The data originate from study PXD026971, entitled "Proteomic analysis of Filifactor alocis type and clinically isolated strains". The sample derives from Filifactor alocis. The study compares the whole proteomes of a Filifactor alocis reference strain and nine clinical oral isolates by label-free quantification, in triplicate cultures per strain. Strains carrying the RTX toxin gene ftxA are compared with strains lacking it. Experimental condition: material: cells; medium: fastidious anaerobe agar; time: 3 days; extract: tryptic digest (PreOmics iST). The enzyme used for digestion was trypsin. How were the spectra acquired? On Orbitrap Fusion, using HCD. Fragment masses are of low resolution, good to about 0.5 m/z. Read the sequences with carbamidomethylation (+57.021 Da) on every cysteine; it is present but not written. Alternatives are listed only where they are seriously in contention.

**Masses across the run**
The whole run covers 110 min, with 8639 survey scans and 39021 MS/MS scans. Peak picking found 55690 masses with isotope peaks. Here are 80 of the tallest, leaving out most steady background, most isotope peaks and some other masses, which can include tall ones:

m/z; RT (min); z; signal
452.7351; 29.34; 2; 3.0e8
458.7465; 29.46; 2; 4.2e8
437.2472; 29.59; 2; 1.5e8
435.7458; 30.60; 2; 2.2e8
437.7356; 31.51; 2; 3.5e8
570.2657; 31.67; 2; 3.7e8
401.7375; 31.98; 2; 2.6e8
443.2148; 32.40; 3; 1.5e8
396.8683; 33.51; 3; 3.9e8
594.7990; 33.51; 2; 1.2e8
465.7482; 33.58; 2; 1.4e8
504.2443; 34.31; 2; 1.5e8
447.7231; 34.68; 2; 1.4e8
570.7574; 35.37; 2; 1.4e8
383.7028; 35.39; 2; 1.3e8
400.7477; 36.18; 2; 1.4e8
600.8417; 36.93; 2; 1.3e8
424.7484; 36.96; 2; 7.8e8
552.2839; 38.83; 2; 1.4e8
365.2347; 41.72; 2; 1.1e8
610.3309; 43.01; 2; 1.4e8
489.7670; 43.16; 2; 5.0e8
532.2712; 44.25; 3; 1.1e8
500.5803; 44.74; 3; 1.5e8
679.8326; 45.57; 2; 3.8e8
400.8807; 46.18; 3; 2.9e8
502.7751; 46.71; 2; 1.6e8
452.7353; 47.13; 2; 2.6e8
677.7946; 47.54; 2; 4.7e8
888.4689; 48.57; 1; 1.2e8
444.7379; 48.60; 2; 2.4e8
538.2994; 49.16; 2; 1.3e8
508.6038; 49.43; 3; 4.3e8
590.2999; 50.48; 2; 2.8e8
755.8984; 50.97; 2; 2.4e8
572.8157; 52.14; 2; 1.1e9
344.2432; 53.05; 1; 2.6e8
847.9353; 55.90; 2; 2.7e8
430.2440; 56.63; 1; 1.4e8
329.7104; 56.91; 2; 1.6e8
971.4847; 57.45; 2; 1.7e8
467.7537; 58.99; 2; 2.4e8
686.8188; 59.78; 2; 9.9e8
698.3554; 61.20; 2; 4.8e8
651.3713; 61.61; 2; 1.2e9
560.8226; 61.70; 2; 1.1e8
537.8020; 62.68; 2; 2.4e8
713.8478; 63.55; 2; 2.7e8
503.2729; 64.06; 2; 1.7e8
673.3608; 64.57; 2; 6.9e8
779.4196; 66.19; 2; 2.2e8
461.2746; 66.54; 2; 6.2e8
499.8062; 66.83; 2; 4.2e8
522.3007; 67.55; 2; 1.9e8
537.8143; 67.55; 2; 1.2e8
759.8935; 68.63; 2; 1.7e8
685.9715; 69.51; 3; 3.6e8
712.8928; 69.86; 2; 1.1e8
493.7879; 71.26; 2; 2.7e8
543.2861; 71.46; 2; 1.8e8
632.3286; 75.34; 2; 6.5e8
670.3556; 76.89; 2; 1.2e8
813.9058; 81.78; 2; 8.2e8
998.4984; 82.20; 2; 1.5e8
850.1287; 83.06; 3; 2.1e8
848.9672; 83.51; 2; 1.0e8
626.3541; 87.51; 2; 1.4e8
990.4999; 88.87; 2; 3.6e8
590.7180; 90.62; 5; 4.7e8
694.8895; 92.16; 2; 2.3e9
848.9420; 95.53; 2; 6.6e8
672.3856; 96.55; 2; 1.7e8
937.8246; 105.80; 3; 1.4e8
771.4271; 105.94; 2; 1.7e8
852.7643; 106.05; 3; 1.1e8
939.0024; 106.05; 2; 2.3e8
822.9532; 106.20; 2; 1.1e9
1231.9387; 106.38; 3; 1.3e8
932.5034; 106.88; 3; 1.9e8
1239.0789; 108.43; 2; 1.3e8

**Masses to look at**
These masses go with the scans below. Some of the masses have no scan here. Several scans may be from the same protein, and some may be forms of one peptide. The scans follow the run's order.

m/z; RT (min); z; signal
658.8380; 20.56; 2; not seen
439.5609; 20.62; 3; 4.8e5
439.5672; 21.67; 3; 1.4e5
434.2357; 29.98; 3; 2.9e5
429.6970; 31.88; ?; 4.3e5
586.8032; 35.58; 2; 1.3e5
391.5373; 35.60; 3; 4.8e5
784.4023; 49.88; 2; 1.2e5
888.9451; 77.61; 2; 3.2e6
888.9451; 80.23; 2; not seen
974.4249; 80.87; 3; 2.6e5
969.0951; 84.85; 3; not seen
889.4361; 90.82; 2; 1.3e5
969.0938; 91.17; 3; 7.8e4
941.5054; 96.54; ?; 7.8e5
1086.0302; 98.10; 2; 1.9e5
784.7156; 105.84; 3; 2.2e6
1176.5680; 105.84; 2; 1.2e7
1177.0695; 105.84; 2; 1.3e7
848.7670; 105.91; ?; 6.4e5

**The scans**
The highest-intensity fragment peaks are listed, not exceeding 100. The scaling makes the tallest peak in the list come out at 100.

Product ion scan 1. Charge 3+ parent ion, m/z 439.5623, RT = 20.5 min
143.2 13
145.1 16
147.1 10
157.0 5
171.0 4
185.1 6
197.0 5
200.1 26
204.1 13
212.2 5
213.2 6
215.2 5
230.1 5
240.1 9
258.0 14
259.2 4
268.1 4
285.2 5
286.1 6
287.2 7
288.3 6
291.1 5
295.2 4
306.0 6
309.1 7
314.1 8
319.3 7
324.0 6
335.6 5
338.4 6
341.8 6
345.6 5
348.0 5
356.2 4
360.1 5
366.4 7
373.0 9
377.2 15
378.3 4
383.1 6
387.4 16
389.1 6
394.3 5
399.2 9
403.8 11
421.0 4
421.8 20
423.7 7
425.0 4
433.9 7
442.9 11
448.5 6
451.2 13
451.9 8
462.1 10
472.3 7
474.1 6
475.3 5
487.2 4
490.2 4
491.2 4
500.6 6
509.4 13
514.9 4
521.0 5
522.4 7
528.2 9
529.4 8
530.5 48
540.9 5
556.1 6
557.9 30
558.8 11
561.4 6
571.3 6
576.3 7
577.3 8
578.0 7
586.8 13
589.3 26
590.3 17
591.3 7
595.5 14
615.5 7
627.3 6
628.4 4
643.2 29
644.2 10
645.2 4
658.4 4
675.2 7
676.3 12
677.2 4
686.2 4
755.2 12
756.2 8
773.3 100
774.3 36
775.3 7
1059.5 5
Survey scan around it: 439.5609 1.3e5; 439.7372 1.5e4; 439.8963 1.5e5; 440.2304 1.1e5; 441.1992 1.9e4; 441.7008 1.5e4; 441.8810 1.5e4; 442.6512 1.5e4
Sequence: SGISAKPSPDTEK
Certainty: firm, 99%
Protein: TldD/PmbA family protein (HMPREF0389_01308, D6GT70)
Interpreted peaks: 145.1 -> b2 | 147.1 -> y1 | 240.1 -> b3-H2O | 360.1 -> y3-NH3 | 377.2 -> y3 | 378.3 -> y3 isotope | 387.4 -> y7++ | 451.2 -> y8++ | 474.1 -> y4-H2O | 530.5 -> y10++ | 571.3 -> y5-H2O | 586.8 -> y11++ | 589.3 -> y5 | 676.3 -> y6 | 677.2 -> y6 isotope | 773.3 -> y7 | 774.3 -> y7 isotope | 1059.5 -> y10

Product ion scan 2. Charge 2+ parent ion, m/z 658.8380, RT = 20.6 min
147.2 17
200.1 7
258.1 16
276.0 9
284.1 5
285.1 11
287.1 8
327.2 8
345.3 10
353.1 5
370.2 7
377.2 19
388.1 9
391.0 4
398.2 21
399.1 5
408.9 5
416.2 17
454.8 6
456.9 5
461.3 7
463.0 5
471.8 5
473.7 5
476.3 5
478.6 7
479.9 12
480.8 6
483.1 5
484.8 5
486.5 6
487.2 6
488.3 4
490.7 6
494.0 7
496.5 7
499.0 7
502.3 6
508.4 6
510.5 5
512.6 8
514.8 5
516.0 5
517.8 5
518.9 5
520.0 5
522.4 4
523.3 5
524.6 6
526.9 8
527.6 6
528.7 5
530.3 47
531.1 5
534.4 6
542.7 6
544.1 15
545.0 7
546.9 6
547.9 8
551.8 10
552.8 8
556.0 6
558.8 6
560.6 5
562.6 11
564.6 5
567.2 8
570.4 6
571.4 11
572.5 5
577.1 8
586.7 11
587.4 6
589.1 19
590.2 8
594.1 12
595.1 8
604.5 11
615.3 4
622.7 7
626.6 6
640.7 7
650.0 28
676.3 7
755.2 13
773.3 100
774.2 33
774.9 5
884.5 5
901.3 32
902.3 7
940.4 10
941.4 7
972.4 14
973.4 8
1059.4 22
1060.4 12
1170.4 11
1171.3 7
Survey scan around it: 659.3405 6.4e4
The same neutral mass as scan 1, at another charge and at about the same time. Shared peaks include that scan's y1, y3, y5, y6, y7, y10, y10++ and y11++.
Sequence: SGISAKPSPDTEK
Certainty: firm, 99%
Protein: TldD/PmbA family protein (HMPREF0389_01308, D6GT70)
Interpreted peaks: 147.2 -> y1 | 258.1 -> b3 | 276.0 -> y2 | 327.2 -> b4-H2O | 377.2 -> y3 | 388.1 -> a5 | 398.2 -> b5-H2O | 399.1 -> b5-H2O isotope | 416.2 -> b5 | 530.3 -> y10++ | 544.1 -> b6 | 545.0 -> b6 isotope | 586.7 -> y11++ | 589.1 -> y5 | 590.2 -> y5 isotope | 650.0 -> prec-H2O++ | 676.3 -> y6 | 755.2 -> y7-H2O | 773.3 -> y7 | 774.2 -> y7 isotope | 901.3 -> y8 | 902.3 -> y8 isotope | 940.4 -> b10 | 941.4 -> b10 isotope | 972.4 -> y9 | 973.4 -> y9 isotope | 1059.4 -> y10 | 1060.4 -> y10 isotope | 1170.4 -> b12 | 1171.3 -> b12 isotope

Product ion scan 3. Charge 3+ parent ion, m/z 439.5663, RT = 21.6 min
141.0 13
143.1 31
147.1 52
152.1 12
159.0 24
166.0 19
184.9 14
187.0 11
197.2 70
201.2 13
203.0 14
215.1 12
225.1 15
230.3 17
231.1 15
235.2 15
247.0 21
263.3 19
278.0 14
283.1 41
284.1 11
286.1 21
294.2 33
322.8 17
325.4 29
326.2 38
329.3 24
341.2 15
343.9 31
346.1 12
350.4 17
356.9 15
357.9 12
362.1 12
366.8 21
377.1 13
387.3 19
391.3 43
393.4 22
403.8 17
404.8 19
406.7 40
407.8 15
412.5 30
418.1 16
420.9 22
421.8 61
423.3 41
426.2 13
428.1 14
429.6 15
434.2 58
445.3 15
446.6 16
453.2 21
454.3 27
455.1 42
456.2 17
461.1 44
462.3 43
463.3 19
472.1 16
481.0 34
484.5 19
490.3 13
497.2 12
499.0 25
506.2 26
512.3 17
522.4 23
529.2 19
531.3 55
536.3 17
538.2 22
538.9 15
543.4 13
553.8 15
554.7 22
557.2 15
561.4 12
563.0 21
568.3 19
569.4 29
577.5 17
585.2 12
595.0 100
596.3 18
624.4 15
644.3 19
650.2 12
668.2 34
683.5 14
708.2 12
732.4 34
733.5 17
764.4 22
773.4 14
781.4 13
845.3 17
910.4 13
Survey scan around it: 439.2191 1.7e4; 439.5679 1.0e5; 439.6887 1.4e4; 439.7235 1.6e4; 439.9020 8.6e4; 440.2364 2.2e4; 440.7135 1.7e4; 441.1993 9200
Sequence: KLTEIHSDVM(+15.99)K
Certainty: firm, 98%
Protein: TldD/PmbA family protein (HMPREF0389_01308, D6GT70)
Interpreted peaks: 147.1 -> y1 | 197.2 -> y3++ | 294.2 -> y2 | 366.8 -> y6++ | 393.4 -> y3 | 423.3 -> y7++ | 472.1 -> b4 | 512.3 -> b9++ | 585.2 -> b5 | 595.0 -> y10++ | 732.4 -> y6 | 733.5 -> y6 isotope | 845.3 -> y7

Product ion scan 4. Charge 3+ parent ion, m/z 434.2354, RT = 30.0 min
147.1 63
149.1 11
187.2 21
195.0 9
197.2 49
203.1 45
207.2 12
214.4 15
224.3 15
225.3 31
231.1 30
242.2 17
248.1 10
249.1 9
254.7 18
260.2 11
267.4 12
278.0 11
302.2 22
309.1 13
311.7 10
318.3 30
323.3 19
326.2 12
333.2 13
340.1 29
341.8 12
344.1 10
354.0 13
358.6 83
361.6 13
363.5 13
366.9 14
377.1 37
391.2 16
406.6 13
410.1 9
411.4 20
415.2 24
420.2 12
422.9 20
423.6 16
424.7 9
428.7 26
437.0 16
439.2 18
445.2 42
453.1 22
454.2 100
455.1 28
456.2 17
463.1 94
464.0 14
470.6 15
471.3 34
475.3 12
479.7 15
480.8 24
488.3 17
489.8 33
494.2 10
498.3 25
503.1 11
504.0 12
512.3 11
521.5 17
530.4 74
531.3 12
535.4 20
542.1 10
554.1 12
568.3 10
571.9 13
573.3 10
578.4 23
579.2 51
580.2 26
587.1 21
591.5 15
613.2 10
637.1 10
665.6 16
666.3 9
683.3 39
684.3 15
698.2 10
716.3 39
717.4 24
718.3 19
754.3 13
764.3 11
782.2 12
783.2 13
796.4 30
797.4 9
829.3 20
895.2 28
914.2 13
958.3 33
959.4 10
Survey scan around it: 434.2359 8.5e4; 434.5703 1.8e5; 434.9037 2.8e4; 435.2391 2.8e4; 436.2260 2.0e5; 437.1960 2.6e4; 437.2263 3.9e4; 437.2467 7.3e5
Against scan 3, the neutral mass is about 15.99 Da lighter. Recurring here: scan 3's b9++ and y1. Shifted by that mass, divided by the ion's charge: scan 3's y2 to 278.0, y3 to 377.1, y6 to 716.3, y6++ to 358.6, y7 to 829.3.
Sequence: KLTEIHSDVMK
Certainty: firm, 99%
Protein: TldD/PmbA family protein (HMPREF0389_01308, D6GT70)
Interpreted peaks: 147.1 -> y1 | 242.2 -> b2 | 278.0 -> y2 | 358.6 -> y6++ | 361.6 -> b6++ | 377.1 -> y3 | 415.2 -> y7++ | 463.1 -> b8++ | 479.7 -> y8++ | 512.3 -> b9++ | 530.4 -> y9++ | 579.2 -> y5 | 580.2 -> y5 isotope | 716.3 -> y6 | 829.3 -> y7 | 958.3 -> y8 | 959.4 -> y8 isotope

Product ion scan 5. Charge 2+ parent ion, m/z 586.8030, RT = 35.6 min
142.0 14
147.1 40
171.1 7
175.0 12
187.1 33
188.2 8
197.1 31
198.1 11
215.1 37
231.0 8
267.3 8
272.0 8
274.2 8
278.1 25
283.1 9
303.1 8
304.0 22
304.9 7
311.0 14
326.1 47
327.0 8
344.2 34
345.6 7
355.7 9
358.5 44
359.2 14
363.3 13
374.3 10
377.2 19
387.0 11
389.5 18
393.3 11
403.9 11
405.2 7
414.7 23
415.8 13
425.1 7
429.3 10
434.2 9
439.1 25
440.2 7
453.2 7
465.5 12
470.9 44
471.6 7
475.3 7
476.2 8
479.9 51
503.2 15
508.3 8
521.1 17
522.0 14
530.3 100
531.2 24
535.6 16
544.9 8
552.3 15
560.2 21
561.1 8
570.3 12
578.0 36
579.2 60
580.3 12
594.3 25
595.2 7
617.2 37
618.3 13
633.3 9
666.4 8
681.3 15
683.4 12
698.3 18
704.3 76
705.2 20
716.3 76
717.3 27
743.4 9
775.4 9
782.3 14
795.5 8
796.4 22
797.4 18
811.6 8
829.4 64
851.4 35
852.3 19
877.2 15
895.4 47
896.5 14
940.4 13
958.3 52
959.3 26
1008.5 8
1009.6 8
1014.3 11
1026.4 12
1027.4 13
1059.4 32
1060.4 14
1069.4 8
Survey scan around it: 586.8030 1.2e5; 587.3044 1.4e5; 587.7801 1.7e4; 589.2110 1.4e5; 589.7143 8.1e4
Relative to scan 4, this peptide measures about 128.09 Da lighter. Shared peaks include that scan's y3, y5, y6, y6++, y7, y8, y8++ and y9++.
Sequence: LTEIHSDVMK
Certainty: firm, 99%
Protein: TldD/PmbA family protein (HMPREF0389_01308, D6GT70)
Interpreted peaks: 147.1 -> y1 | 187.1 -> a2 | 197.1 -> b2-H2O | 215.1 -> b2 | 278.1 -> y2 | 326.1 -> b3-H2O | 344.2 -> b3 | 358.5 -> y6++ | 359.2 -> y3-H2O | 377.2 -> y3 | 429.3 -> a4 | 475.3 -> y4-NH3 | 479.9 -> y8++ | 530.3 -> y9++ | 578.0 -> prec-H2O++ | 579.2 -> y5 | 580.3 -> y5 isotope | 594.3 -> b5 | 595.2 -> b5 isotope | 681.3 -> b6 | 698.3 -> y6-H2O | 716.3 -> y6 | 717.3 -> y6 isotope | 796.4 -> b7 | 829.4 -> y7 | 895.4 -> b8 | 896.5 -> b8 isotope | 940.4 -> y8-H2O | 958.3 -> y8 | 959.3 -> y8 isotope | 1008.5 -> b9-H2O | 1026.4 -> b9 | 1059.4 -> y9 | 1060.4 -> y9 isotope

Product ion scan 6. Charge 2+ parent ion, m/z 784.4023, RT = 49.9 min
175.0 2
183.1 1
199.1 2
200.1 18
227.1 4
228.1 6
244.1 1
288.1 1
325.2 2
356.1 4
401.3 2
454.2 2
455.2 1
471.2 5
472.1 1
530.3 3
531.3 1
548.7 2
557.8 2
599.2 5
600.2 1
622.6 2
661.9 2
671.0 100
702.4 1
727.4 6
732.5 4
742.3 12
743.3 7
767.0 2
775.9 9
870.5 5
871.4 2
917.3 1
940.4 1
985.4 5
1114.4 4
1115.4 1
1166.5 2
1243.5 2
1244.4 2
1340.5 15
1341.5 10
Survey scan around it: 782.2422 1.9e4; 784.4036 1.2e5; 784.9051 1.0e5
Sequence: NLPEEDKPDEIIR
Certainty: firm, 99%
Protein: TldD/PmbA family protein (HMPREF0389_01308, D6GT70)
Interpreted peaks: 175.0 -> y1 | 200.1 -> a2 | 228.1 -> b2 | 288.1 -> y2 | 325.2 -> b3 | 530.3 -> y4 | 531.3 -> y4 isotope | 548.7 -> y9-H2O++ | 622.6 -> y10++ | 661.9 -> y11-H2O++ | 671.0 -> y11++ | 727.4 -> y12++ | 742.3 -> y6 | 743.3 -> y6 isotope | 870.5 -> y7 | 871.4 -> y7 isotope | 985.4 -> y8 | 1114.4 -> y9 | 1115.4 -> y9 isotope | 1340.5 -> y11 | 1341.5 -> y11 isotope

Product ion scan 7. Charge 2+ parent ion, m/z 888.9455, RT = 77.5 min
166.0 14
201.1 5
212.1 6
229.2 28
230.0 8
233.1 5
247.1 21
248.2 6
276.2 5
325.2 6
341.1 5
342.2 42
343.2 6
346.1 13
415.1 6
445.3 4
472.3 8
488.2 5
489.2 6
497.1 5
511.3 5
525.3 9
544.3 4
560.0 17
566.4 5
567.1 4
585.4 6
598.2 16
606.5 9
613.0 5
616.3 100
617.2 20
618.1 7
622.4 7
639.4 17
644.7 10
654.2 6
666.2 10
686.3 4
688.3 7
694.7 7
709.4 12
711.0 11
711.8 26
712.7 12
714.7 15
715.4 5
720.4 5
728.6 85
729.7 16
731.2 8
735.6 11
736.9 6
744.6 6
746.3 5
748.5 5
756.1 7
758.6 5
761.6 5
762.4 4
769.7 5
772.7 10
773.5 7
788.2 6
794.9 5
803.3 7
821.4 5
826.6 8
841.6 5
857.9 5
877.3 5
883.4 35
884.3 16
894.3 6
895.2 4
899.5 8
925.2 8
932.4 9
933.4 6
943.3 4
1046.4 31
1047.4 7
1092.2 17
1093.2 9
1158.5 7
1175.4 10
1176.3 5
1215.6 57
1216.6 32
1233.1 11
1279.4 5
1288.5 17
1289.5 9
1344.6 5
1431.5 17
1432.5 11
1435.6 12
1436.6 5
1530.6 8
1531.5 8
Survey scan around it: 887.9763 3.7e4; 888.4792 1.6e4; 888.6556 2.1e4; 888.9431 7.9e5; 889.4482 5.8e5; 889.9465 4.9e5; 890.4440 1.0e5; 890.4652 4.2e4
Sequence: NNLFLEYPAVPQDEK
Certainty: firm, 99%
Protein: TldD/PmbA family protein (HMPREF0389_01308, D6GT70)
Interpreted peaks: 201.1 -> a2 | 212.1 -> b2-NH3 | 229.2 -> b2 | 276.2 -> y2 | 325.2 -> b3-NH3 | 342.2 -> b3 | 472.3 -> b4-NH3 | 489.2 -> b4 | 585.4 -> b5-NH3 | 598.2 -> y5-H2O | 616.3 -> y5 | 617.2 -> y5 isotope | 644.7 -> y11++ | 709.4 -> y12-H2O++ | 715.4 -> y6 | 731.2 -> b6 | 877.3 -> b7-NH3 | 883.4 -> y8 | 884.3 -> y8 isotope | 894.3 -> b7 | 895.2 -> b7 isotope | 1046.4 -> y9 | 1047.4 -> y9 isotope | 1158.5 -> y10-NH3 | 1175.4 -> y10 | 1176.3 -> y10 isotope | 1288.5 -> y11 | 1289.5 -> y11 isotope | 1435.6 -> y12 | 1436.6 -> y12 isotope | 1530.6 -> y13-H2O

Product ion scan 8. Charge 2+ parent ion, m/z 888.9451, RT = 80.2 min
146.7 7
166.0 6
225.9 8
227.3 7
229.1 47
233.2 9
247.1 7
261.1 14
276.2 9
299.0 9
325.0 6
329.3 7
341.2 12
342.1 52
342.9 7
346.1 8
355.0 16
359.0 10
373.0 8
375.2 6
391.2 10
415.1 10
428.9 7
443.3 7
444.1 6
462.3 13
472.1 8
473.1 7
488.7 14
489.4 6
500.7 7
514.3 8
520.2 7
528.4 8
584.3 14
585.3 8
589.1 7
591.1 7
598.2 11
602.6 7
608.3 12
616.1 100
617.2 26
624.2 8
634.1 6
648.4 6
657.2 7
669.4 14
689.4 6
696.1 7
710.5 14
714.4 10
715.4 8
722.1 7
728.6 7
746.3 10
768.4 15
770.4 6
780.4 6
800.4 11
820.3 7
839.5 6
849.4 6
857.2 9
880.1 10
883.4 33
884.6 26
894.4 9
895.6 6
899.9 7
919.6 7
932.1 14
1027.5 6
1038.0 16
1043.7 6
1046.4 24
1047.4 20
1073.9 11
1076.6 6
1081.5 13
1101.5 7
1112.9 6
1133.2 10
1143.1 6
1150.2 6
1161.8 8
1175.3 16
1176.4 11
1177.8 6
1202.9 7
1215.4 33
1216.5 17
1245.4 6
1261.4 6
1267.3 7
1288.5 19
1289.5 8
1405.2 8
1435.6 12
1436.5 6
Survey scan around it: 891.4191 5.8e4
Same precursor as scan 7, but 3 min later. The peaks in common include scan 7's b2, b3, b7, y5, y8, y9, y11 and y12.
Sequence: NNLFLEYPAVPQDEK
Certainty: firm, 99%
Protein: TldD/PmbA family protein (HMPREF0389_01308, D6GT70)
Interpreted peaks: 229.1 -> b2 | 325.0 -> b3-NH3 | 342.1 -> b3 | 373.0 -> y3-H2O | 391.2 -> y3 | 472.1 -> b4-NH3 | 584.3 -> b5-H2O | 598.2 -> y5-H2O | 616.1 -> y5 | 617.2 -> y5 isotope | 880.1 -> prec-H2O++ | 883.4 -> y8 | 894.4 -> b7 | 1046.4 -> y9 | 1047.4 -> y9 isotope | 1288.5 -> y11 | 1289.5 -> y11 isotope | 1435.6 -> y12 | 1436.5 -> y12 isotope

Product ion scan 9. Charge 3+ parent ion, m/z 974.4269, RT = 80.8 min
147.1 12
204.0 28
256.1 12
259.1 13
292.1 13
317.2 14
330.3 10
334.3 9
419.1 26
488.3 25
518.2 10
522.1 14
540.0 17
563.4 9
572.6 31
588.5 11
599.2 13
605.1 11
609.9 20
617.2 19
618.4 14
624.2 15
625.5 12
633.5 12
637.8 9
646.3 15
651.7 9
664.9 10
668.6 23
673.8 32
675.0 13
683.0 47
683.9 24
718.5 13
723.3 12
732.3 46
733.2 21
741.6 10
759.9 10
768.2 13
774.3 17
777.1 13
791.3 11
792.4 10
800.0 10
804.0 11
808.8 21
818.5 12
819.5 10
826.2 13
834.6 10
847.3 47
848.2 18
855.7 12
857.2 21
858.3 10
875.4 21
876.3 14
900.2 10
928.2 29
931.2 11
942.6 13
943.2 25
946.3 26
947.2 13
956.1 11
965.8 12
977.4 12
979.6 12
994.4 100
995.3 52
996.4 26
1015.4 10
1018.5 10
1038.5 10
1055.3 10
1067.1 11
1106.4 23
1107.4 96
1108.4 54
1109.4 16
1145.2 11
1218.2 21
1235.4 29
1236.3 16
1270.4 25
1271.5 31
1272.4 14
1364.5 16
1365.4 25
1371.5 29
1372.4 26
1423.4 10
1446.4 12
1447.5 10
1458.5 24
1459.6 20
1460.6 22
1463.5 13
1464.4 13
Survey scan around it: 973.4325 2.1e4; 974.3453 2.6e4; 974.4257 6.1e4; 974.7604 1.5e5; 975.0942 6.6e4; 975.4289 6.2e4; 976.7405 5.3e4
Sequence: VFM(+15.99)HDGATACEEVSTYLFDDEGNLGK
Certainty: firm, 99%
Protein: TldD/PmbA family protein (HMPREF0389_01308, D6GT70)
Interpreted peaks: 147.1 -> y1 | 204.0 -> y2 | 317.2 -> y3 | 488.3 -> y5 | 599.2 -> y6-H2O | 617.2 -> y6 | 646.3 -> b5 | 683.0 -> b12++ | 732.3 -> y7 or b13++ | 774.3 -> b7 | 826.2 -> b15++ | 847.3 -> y8 | 848.2 -> y8 isotope | 857.2 -> b8-H2O | 858.3 -> b8-H2O isotope | 875.4 -> b8 | 876.3 -> b8 isotope | 928.2 -> b9-H2O | 946.3 -> b9 | 947.2 -> b9 isotope | 994.4 -> y9 | 995.3 -> y9 isotope | 1106.4 -> b10 | 1107.4 -> y10 | 1108.4 -> y10 isotope | 1235.4 -> b11 | 1236.3 -> b11 isotope | 1270.4 -> y11 | 1364.5 -> b12 | 1371.5 -> y12 | 1372.4 -> y12 isotope | 1458.5 -> y13 | 1459.6 -> y13 isotope | 1463.5 -> b13 | 1464.4 -> b13 isotope

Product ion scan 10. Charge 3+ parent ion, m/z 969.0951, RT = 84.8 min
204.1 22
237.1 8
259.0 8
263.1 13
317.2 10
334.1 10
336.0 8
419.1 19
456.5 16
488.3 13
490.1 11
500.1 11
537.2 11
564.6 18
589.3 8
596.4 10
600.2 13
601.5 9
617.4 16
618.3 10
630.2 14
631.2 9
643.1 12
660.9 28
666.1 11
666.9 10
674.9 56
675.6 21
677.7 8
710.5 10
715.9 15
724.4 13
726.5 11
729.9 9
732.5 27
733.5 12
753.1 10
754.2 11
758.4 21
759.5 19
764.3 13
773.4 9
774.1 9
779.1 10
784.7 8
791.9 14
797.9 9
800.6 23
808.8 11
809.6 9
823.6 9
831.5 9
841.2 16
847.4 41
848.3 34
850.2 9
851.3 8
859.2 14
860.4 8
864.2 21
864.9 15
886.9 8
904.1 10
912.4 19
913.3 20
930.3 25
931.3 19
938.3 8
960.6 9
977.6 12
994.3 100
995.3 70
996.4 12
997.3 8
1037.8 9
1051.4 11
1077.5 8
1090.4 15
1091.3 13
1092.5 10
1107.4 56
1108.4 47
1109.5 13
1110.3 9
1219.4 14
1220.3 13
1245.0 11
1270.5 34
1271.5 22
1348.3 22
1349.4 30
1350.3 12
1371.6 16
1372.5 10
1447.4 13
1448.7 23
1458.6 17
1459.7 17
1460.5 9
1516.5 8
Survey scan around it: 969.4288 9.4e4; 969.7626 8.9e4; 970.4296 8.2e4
Compared with scan 9, this peptide measures about 16.00 Da lighter. Recurring here: that scan's y5, y6, y8, y9, y10, y11, y12 and y13. Shifted by that mass: scan 9's b5 to 630.2, b8 to 859.2, b9 to 930.3, b10 to 1090.4, b11 to 1219.4.
Sequence: VFMHDGATACEEVSTYLFDDEGNLGK
Certainty: firm, 99%
Protein: TldD/PmbA family protein (HMPREF0389_01308, D6GT70)
Interpreted peaks: 204.1 -> y2 | 317.2 -> y3 | 488.3 -> y5 | 600.2 -> y6-NH3 | 617.4 -> y6 | 630.2 -> b5 | 674.9 -> b12++ | 724.4 -> b13++ | 729.9 -> y13++ | 841.2 -> b8-H2O | 847.4 -> y8 | 859.2 -> b8 | 860.4 -> b8 isotope | 912.4 -> b9-H2O | 930.3 -> b9 | 931.3 -> b9 isotope | 994.3 -> y9 | 995.3 -> y9 isotope | 1090.4 -> b10 | 1091.3 -> b10 isotope | 1107.4 -> y10 | 1108.4 -> y10 isotope | 1219.4 -> b11 | 1220.3 -> b11 isotope | 1270.5 -> y11 | 1271.5 -> y11 isotope | 1371.6 -> y12 | 1372.5 -> y12 isotope | 1447.4 -> b13 | 1458.6 -> y13 | 1459.7 -> y13 isotope

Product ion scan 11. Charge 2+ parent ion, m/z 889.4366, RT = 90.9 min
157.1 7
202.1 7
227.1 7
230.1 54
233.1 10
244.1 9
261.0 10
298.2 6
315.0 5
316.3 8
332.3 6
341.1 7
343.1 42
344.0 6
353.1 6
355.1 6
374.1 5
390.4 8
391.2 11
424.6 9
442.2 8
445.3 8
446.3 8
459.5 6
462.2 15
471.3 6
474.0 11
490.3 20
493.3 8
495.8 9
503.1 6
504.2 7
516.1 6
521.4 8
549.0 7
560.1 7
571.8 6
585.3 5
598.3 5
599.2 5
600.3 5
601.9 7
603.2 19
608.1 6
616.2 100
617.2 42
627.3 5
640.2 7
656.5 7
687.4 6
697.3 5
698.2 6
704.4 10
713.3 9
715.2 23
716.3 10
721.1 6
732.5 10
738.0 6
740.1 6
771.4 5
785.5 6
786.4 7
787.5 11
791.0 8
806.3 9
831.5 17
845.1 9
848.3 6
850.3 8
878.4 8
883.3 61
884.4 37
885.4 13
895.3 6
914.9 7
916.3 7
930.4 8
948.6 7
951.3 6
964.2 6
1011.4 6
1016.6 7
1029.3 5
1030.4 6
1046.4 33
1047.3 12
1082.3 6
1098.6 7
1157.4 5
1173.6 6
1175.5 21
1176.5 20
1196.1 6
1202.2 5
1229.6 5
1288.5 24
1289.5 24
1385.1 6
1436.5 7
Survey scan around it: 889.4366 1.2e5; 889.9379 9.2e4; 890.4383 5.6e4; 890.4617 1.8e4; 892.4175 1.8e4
Relative to scan 7, the neutral mass is about 0.98 Da heavier. The peaks in common include that scan's y5, y8, y9, y10 and y11.
Sequence: N(+0.98)NLFLEYPAVPQDEK
Certainty: fair, 70%
Competing matches: NN(+0.98)LFLEYPAVPQDEK, speculative, 30%
Protein: TldD/PmbA family protein (HMPREF0389_01308, D6GT70)
Interpreted peaks, taking the likeliest candidate: 202.1 -> a2 | 230.1 -> b2 | 315.0 -> a3 | 343.1 -> b3 | 374.1 -> y3-NH3 | 391.2 -> y3 | 442.2 -> y8++ | 462.2 -> a4 | 490.3 -> b4 | 585.3 -> b5-H2O | 599.2 -> y5-NH3 | 603.2 -> b5 | 616.2 -> y5 | 617.2 -> y5 isotope | 697.3 -> y6-H2O | 698.2 -> y6-NH3 | 704.4 -> a6 | 715.2 -> y6 or b6-NH3 | 786.4 -> y7 | 883.3 -> y8 | 884.4 -> y8 isotope | 895.3 -> b7 | 1046.4 -> y9 | 1047.3 -> y9 isotope | 1157.4 -> y10-H2O | 1175.5 -> y10 | 1288.5 -> y11 | 1289.5 -> y11 isotope

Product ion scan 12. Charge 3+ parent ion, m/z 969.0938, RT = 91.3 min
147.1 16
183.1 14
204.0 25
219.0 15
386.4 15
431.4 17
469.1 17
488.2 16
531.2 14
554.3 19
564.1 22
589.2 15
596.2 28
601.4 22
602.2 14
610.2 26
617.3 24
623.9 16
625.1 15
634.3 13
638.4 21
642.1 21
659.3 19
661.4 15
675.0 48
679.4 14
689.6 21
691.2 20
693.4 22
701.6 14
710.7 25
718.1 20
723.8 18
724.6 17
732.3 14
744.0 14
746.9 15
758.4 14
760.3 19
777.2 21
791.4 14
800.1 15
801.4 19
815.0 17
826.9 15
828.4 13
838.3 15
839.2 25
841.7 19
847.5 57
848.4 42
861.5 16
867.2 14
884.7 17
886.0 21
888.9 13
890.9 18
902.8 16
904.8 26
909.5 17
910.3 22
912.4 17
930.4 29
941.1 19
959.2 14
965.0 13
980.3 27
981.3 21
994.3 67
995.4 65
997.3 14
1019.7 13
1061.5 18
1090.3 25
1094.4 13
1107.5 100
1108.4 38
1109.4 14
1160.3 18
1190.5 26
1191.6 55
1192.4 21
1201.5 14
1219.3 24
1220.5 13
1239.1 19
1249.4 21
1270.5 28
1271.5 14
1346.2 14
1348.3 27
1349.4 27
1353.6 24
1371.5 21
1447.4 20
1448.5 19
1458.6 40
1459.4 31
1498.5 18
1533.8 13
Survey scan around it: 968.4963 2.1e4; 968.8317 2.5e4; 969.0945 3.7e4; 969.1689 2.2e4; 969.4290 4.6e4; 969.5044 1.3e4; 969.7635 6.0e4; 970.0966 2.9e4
The same precursor as scan 10, but 6 min later. Recurring here: that scan's y5, y6, y8, y9, y10, y11, y12 and y13.
Sequence: VFMHDGATACEEVSTYLFDDEGNLGK
Certainty: firm, 99%
Protein: TldD/PmbA family protein (HMPREF0389_01308, D6GT70)
Interpreted peaks: 147.1 -> y1 | 204.0 -> y2 | 219.0 -> a2 | 488.2 -> y5 | 554.3 -> y10++ | 610.2 -> b11++ | 617.3 -> y6 | 675.0 -> b12++ | 732.3 -> y7 | 847.5 -> y8 | 890.9 -> b16-H2O++ | 930.4 -> b9 | 994.3 -> y9 | 1090.3 -> b10 | 1107.5 -> y10 | 1108.4 -> y10 isotope | 1219.3 -> b11 | 1220.5 -> b11 isotope | 1270.5 -> y11 | 1271.5 -> y11 isotope | 1348.3 -> b12 | 1349.4 -> b12 isotope | 1371.5 -> y12 | 1447.4 -> b13 | 1448.5 -> b13 isotope | 1458.6 -> y13 | 1459.4 -> y13 isotope

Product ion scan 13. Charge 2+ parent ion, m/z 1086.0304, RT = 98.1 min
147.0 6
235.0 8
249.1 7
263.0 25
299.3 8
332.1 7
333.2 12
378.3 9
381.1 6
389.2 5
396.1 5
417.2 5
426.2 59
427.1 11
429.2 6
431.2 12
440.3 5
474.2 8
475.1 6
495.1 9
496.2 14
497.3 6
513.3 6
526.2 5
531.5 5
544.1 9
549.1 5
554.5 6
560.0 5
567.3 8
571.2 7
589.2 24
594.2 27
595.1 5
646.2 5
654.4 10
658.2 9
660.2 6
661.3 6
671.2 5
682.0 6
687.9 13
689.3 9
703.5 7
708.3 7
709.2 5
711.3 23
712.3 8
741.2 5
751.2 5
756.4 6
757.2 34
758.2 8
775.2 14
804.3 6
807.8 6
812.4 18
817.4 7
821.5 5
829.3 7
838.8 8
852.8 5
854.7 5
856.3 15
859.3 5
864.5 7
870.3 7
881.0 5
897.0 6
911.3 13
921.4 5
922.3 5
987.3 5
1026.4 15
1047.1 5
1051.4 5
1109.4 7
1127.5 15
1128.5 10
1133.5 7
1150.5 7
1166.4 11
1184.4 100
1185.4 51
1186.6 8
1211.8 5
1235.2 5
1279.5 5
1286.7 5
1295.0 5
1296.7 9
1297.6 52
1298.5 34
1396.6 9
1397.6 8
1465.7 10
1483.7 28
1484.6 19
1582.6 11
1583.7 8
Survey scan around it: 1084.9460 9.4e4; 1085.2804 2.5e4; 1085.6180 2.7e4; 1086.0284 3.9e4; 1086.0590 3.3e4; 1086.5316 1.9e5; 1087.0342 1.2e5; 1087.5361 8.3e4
Sequence: DFYYVSVLGTDVTGSAYSVK
Certainty: firm, 99%
Protein: TldD/PmbA family protein (HMPREF0389_01308, D6GT70)
Interpreted peaks: 147.0 -> y1 | 235.0 -> a2 | 263.0 -> b2 | 333.2 -> y3 | 426.2 -> b3 | 427.1 -> b3 isotope | 496.2 -> y4 | 497.3 -> y4 isotope | 567.3 -> y5 | 571.2 -> b4-H2O | 589.2 -> b4 | 654.4 -> y6 | 660.2 -> a5 | 711.3 -> y7 | 712.3 -> y7 isotope | 757.2 -> b6-H2O | 758.2 -> b6-H2O isotope | 775.2 -> b6 | 812.4 -> y8 | 856.3 -> b7-H2O | 911.3 -> y9 | 987.3 -> b8 | 1026.4 -> y10 or b9-H2O | 1109.4 -> y11-H2O | 1127.5 -> y11 | 1128.5 -> y11 isotope | 1184.4 -> y12 | 1185.4 -> y12 isotope | 1279.5 -> y13-H2O | 1297.6 -> y13 | 1298.5 -> y13 isotope | 1396.6 -> y14 | 1397.6 -> y14 isotope | 1465.7 -> y15-H2O | 1483.7 -> y15 | 1484.6 -> y15 isotope | 1582.6 -> y16 | 1583.7 -> y16 isotope

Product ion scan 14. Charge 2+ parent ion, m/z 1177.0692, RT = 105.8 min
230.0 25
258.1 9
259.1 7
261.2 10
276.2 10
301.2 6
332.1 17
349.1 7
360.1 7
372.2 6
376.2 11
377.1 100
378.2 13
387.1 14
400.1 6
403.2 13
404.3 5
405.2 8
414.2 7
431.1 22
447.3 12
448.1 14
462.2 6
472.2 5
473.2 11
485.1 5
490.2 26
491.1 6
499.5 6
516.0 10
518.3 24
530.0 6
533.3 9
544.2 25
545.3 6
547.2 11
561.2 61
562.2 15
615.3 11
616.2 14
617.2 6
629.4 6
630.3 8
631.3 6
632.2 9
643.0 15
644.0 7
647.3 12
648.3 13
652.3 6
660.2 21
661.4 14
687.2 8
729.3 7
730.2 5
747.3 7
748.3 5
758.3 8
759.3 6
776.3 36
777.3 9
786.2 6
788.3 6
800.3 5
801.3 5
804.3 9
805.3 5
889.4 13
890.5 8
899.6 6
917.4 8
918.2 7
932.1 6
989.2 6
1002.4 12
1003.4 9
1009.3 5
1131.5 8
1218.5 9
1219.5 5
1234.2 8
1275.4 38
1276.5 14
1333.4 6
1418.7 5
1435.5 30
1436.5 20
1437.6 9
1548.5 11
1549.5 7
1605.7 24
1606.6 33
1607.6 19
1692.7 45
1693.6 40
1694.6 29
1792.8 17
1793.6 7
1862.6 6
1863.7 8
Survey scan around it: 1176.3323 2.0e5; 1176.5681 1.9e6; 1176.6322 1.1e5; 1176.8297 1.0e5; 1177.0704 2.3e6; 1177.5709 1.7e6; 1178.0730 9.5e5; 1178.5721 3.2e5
Sequence: NDFLAVSGLCGSELIEELEEK picked at isotope +1
Certainty: firm, 99%
Protein: TldD/PmbA family protein (HMPREF0389_01308, D6GT70)
Interpreted peaks: 230.0 -> b2 | 258.1 -> y2-H2O | 276.2 -> y2 | 349.1 -> a3 | 360.1 -> b3-NH3 | 377.1 -> b3 | 378.2 -> b3 isotope | 387.1 -> y3-H2O | 405.2 -> y3 | 462.2 -> a4 | 472.2 -> b4-H2O | 473.2 -> b4-NH3 | 490.2 -> b4 | 491.1 -> b4 isotope | 518.3 -> y4 | 544.2 -> b5-NH3 | 545.3 -> b5-NH3 isotope | 561.2 -> b5 | 562.2 -> b5 isotope | 630.3 -> y5-NH3 | 632.2 -> a6 | 647.3 -> y5 | 660.2 -> b6 | 729.3 -> b7-H2O | 747.3 -> b7 | 758.3 -> y6-H2O | 776.3 -> y6 | 777.3 -> y6 isotope | 786.2 -> b8-H2O | 804.3 -> b8 | 805.3 -> b8 isotope | 889.4 -> y7 | 890.5 -> y7 isotope | 917.4 -> b9 | 932.1 -> y17++ | 1002.4 -> y8 | 1003.4 -> y8 isotope | 1131.5 -> y9 | 1218.5 -> y10 | 1219.5 -> y10 isotope | 1275.4 -> y11 | 1276.5 -> y11 isotope | 1418.7 -> y12-NH3 | 1435.5 -> y12 | 1436.5 -> y12 isotope | 1605.7 -> y14 | 1692.7 -> y15 | 1693.6 -> y15 isotope

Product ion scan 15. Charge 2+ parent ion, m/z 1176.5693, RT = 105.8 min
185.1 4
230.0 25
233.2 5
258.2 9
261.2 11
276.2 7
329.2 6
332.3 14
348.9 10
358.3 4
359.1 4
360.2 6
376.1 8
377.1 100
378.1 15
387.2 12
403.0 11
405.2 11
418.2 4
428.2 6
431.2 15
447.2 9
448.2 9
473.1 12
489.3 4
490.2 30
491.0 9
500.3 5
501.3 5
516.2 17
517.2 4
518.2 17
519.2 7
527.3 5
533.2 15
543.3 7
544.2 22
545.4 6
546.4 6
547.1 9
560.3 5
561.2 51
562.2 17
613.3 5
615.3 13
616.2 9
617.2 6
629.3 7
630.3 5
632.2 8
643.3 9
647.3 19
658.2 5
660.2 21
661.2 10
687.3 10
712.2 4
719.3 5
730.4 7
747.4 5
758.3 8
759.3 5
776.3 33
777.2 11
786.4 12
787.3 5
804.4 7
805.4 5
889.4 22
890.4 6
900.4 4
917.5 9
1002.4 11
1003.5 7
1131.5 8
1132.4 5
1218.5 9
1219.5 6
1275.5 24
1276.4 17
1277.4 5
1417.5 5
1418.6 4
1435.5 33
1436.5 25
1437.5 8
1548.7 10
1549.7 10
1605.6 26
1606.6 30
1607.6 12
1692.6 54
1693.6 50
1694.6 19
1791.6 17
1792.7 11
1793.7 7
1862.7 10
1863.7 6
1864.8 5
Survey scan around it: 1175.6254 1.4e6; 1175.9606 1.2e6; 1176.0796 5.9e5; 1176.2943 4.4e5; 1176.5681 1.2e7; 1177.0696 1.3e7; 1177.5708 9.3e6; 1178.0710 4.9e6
Sequence: NDFLAVSGLCGSELIEELEEK
Certainty: firm, 99%
Protein: TldD/PmbA family protein (HMPREF0389_01308, D6GT70)
Interpreted peaks: 230.0 -> b2 | 258.2 -> y2-H2O | 276.2 -> y2 | 359.1 -> b3-H2O | 360.2 -> b3-NH3 | 377.1 -> b3 | 378.1 -> b3 isotope | 387.2 -> y3-H2O | 405.2 -> y3 | 473.1 -> b4-NH3 | 490.2 -> b4 | 491.0 -> b4 isotope | 500.3 -> y4-H2O | 518.2 -> y4 | 519.2 -> y4 isotope | 533.2 -> a5 | 543.3 -> b5-H2O | 544.2 -> b5-NH3 | 545.4 -> b5-NH3 isotope | 561.2 -> b5 | 562.2 -> b5 isotope | 632.2 -> a6 | 643.3 -> b6-NH3 | 647.3 -> y5 | 660.2 -> b6 | 661.2 -> b6 isotope | 719.3 -> a7 | 730.4 -> b7-NH3 | 747.4 -> b7 | 758.3 -> y6-H2O | 776.3 -> y6 | 777.2 -> y6 isotope | 786.4 -> b8-H2O | 804.4 -> b8 | 805.4 -> b8 isotope | 889.4 -> y7 | 890.4 -> y7 isotope | 900.4 -> b9-NH3 | 917.5 -> b9 | 1002.4 -> y8 | 1003.5 -> y8 isotope | 1131.5 -> y9 | 1132.4 -> y9 isotope | 1218.5 -> y10 | 1219.5 -> y10 isotope | 1275.5 -> y11 | 1276.4 -> y11 isotope | 1417.5 -> y12-H2O | 1435.5 -> y12 | 1436.5 -> y12 isotope | 1548.7 -> y13 | 1549.7 -> y13 isotope | 1605.6 -> y14 | 1606.6 -> y14 isotope | 1692.6 -> y15 | 1693.6 -> y15 isotope | 1791.6 -> y16 | 1792.7 -> y16 isotope | 1862.7 -> y17 | 1863.7 -> y17 isotope

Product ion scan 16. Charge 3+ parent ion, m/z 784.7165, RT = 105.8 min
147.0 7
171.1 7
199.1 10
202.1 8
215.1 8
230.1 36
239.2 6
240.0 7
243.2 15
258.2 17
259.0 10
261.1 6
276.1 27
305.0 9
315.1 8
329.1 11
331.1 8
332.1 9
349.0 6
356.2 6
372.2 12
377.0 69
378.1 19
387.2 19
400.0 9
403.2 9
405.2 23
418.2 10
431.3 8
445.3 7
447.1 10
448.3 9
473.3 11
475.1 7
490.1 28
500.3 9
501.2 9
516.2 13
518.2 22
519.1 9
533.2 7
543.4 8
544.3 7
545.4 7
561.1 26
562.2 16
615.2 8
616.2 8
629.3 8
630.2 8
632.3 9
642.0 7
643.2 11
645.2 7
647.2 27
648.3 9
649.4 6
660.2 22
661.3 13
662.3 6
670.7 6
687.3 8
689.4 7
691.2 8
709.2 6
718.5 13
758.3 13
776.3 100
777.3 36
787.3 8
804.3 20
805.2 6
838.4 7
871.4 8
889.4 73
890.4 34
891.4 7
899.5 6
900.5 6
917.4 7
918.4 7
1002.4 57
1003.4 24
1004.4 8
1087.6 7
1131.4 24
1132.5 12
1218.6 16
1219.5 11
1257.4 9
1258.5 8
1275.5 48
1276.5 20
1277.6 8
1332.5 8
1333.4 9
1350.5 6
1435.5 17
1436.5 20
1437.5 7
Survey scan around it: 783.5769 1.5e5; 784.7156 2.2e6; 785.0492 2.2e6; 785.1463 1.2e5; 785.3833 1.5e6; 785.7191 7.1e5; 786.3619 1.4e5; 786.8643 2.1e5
The same neutral mass as scan 15, in a different charge state and at about the same time. Recurring here: scan 15's y5, y6, y7, y8, y9, y10, y11 and y12.
Sequence: NDFLAVSGLCGSELIEELEEK
Certainty: firm, 99%
Protein: TldD/PmbA family protein (HMPREF0389_01308, D6GT70)
Interpreted peaks: 147.0 -> y1 | 230.1 -> b2 | 276.1 -> y2 | 349.0 -> a3 | 377.0 -> b3 | 378.1 -> b3 isotope | 405.2 -> y3 | 445.3 -> y7++ | 490.1 -> b4 | 518.2 -> y4 | 519.1 -> y4 isotope | 533.2 -> a5 | 561.1 -> b5 | 629.3 -> y5-H2O or y11-H2O++ | 630.2 -> y5-NH3 | 632.3 -> a6 | 647.2 -> y5 | 648.3 -> y5 isotope | 660.2 -> b6 | 709.2 -> y12-H2O++ | 718.5 -> y12++ | 776.3 -> y6 | 777.3 -> y6 isotope | 787.3 -> b8-NH3 | 804.3 -> b8 | 805.2 -> b8 isotope | 871.4 -> y7-H2O | 889.4 -> y7 | 890.4 -> y7 isotope | 899.5 -> b9-H2O | 917.4 -> b9 | 1002.4 -> y8 | 1003.4 -> y8 isotope | 1131.4 -> y9 | 1132.5 -> y9 isotope | 1218.6 -> y10 | 1219.5 -> y10 isotope | 1275.5 -> y11 | 1276.5 -> y11 isotope | 1332.5 -> b13-H2O | 1350.5 -> b13 | 1435.5 -> y12

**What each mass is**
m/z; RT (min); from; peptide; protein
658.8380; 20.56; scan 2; SGISAKPSPDTEK; TldD/PmbA family protein (D6GT70)
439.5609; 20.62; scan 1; SGISAKPSPDTEK; TldD/PmbA family protein (D6GT70)
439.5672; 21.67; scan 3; KLTEIHSDVM(+15.99)K; TldD/PmbA family protein (D6GT70)
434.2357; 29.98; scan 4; KLTEIHSDVMK; TldD/PmbA family protein (D6GT70)
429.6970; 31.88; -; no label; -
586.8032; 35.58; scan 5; LTEIHSDVMK; TldD/PmbA family protein (D6GT70)
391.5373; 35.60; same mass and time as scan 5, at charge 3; LTEIHSDVMK; TldD/PmbA family protein (D6GT70)
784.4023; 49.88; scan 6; NLPEEDKPDEIIR; TldD/PmbA family protein (D6GT70)
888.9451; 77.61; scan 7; NNLFLEYPAVPQDEK; TldD/PmbA family protein (D6GT70)
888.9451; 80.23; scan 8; NNLFLEYPAVPQDEK; TldD/PmbA family protein (D6GT70)
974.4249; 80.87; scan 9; VFM(+15.99)HDGATACEEVSTYLFDDEGNLGK; TldD/PmbA family protein (D6GT70)
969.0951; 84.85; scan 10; VFMHDGATACEEVSTYLFDDEGNLGK; TldD/PmbA family protein (D6GT70)
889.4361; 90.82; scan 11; N(+0.98)NLFLEYPAVPQDEK (site uncertain); TldD/PmbA family protein (D6GT70)
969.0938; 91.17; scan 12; VFMHDGATACEEVSTYLFDDEGNLGK; TldD/PmbA family protein (D6GT70)
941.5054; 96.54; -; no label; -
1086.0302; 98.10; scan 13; DFYYVSVLGTDVTGSAYSVK; TldD/PmbA family protein (D6GT70)
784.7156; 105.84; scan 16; NDFLAVSGLCGSELIEELEEK; TldD/PmbA family protein (D6GT70)
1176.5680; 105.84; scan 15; NDFLAVSGLCGSELIEELEEK; TldD/PmbA family protein (D6GT70)
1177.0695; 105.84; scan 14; NDFLAVSGLCGSELIEELEEK picked at isotope +1; TldD/PmbA family protein (D6GT70)
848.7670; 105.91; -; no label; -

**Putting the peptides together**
- Scans 1, 2, 3, 4, 5, 6, 7, 8, 9, 10, 11, 12, 13, 14, 15 and 16: 8 peptides of TldD/PmbA family protein (HMPREF0389_01308, D6GT70). These scans cover residues 26-45, 47-59, 102-116, 127-150, 201-221 and 289-314 of its 473 residues.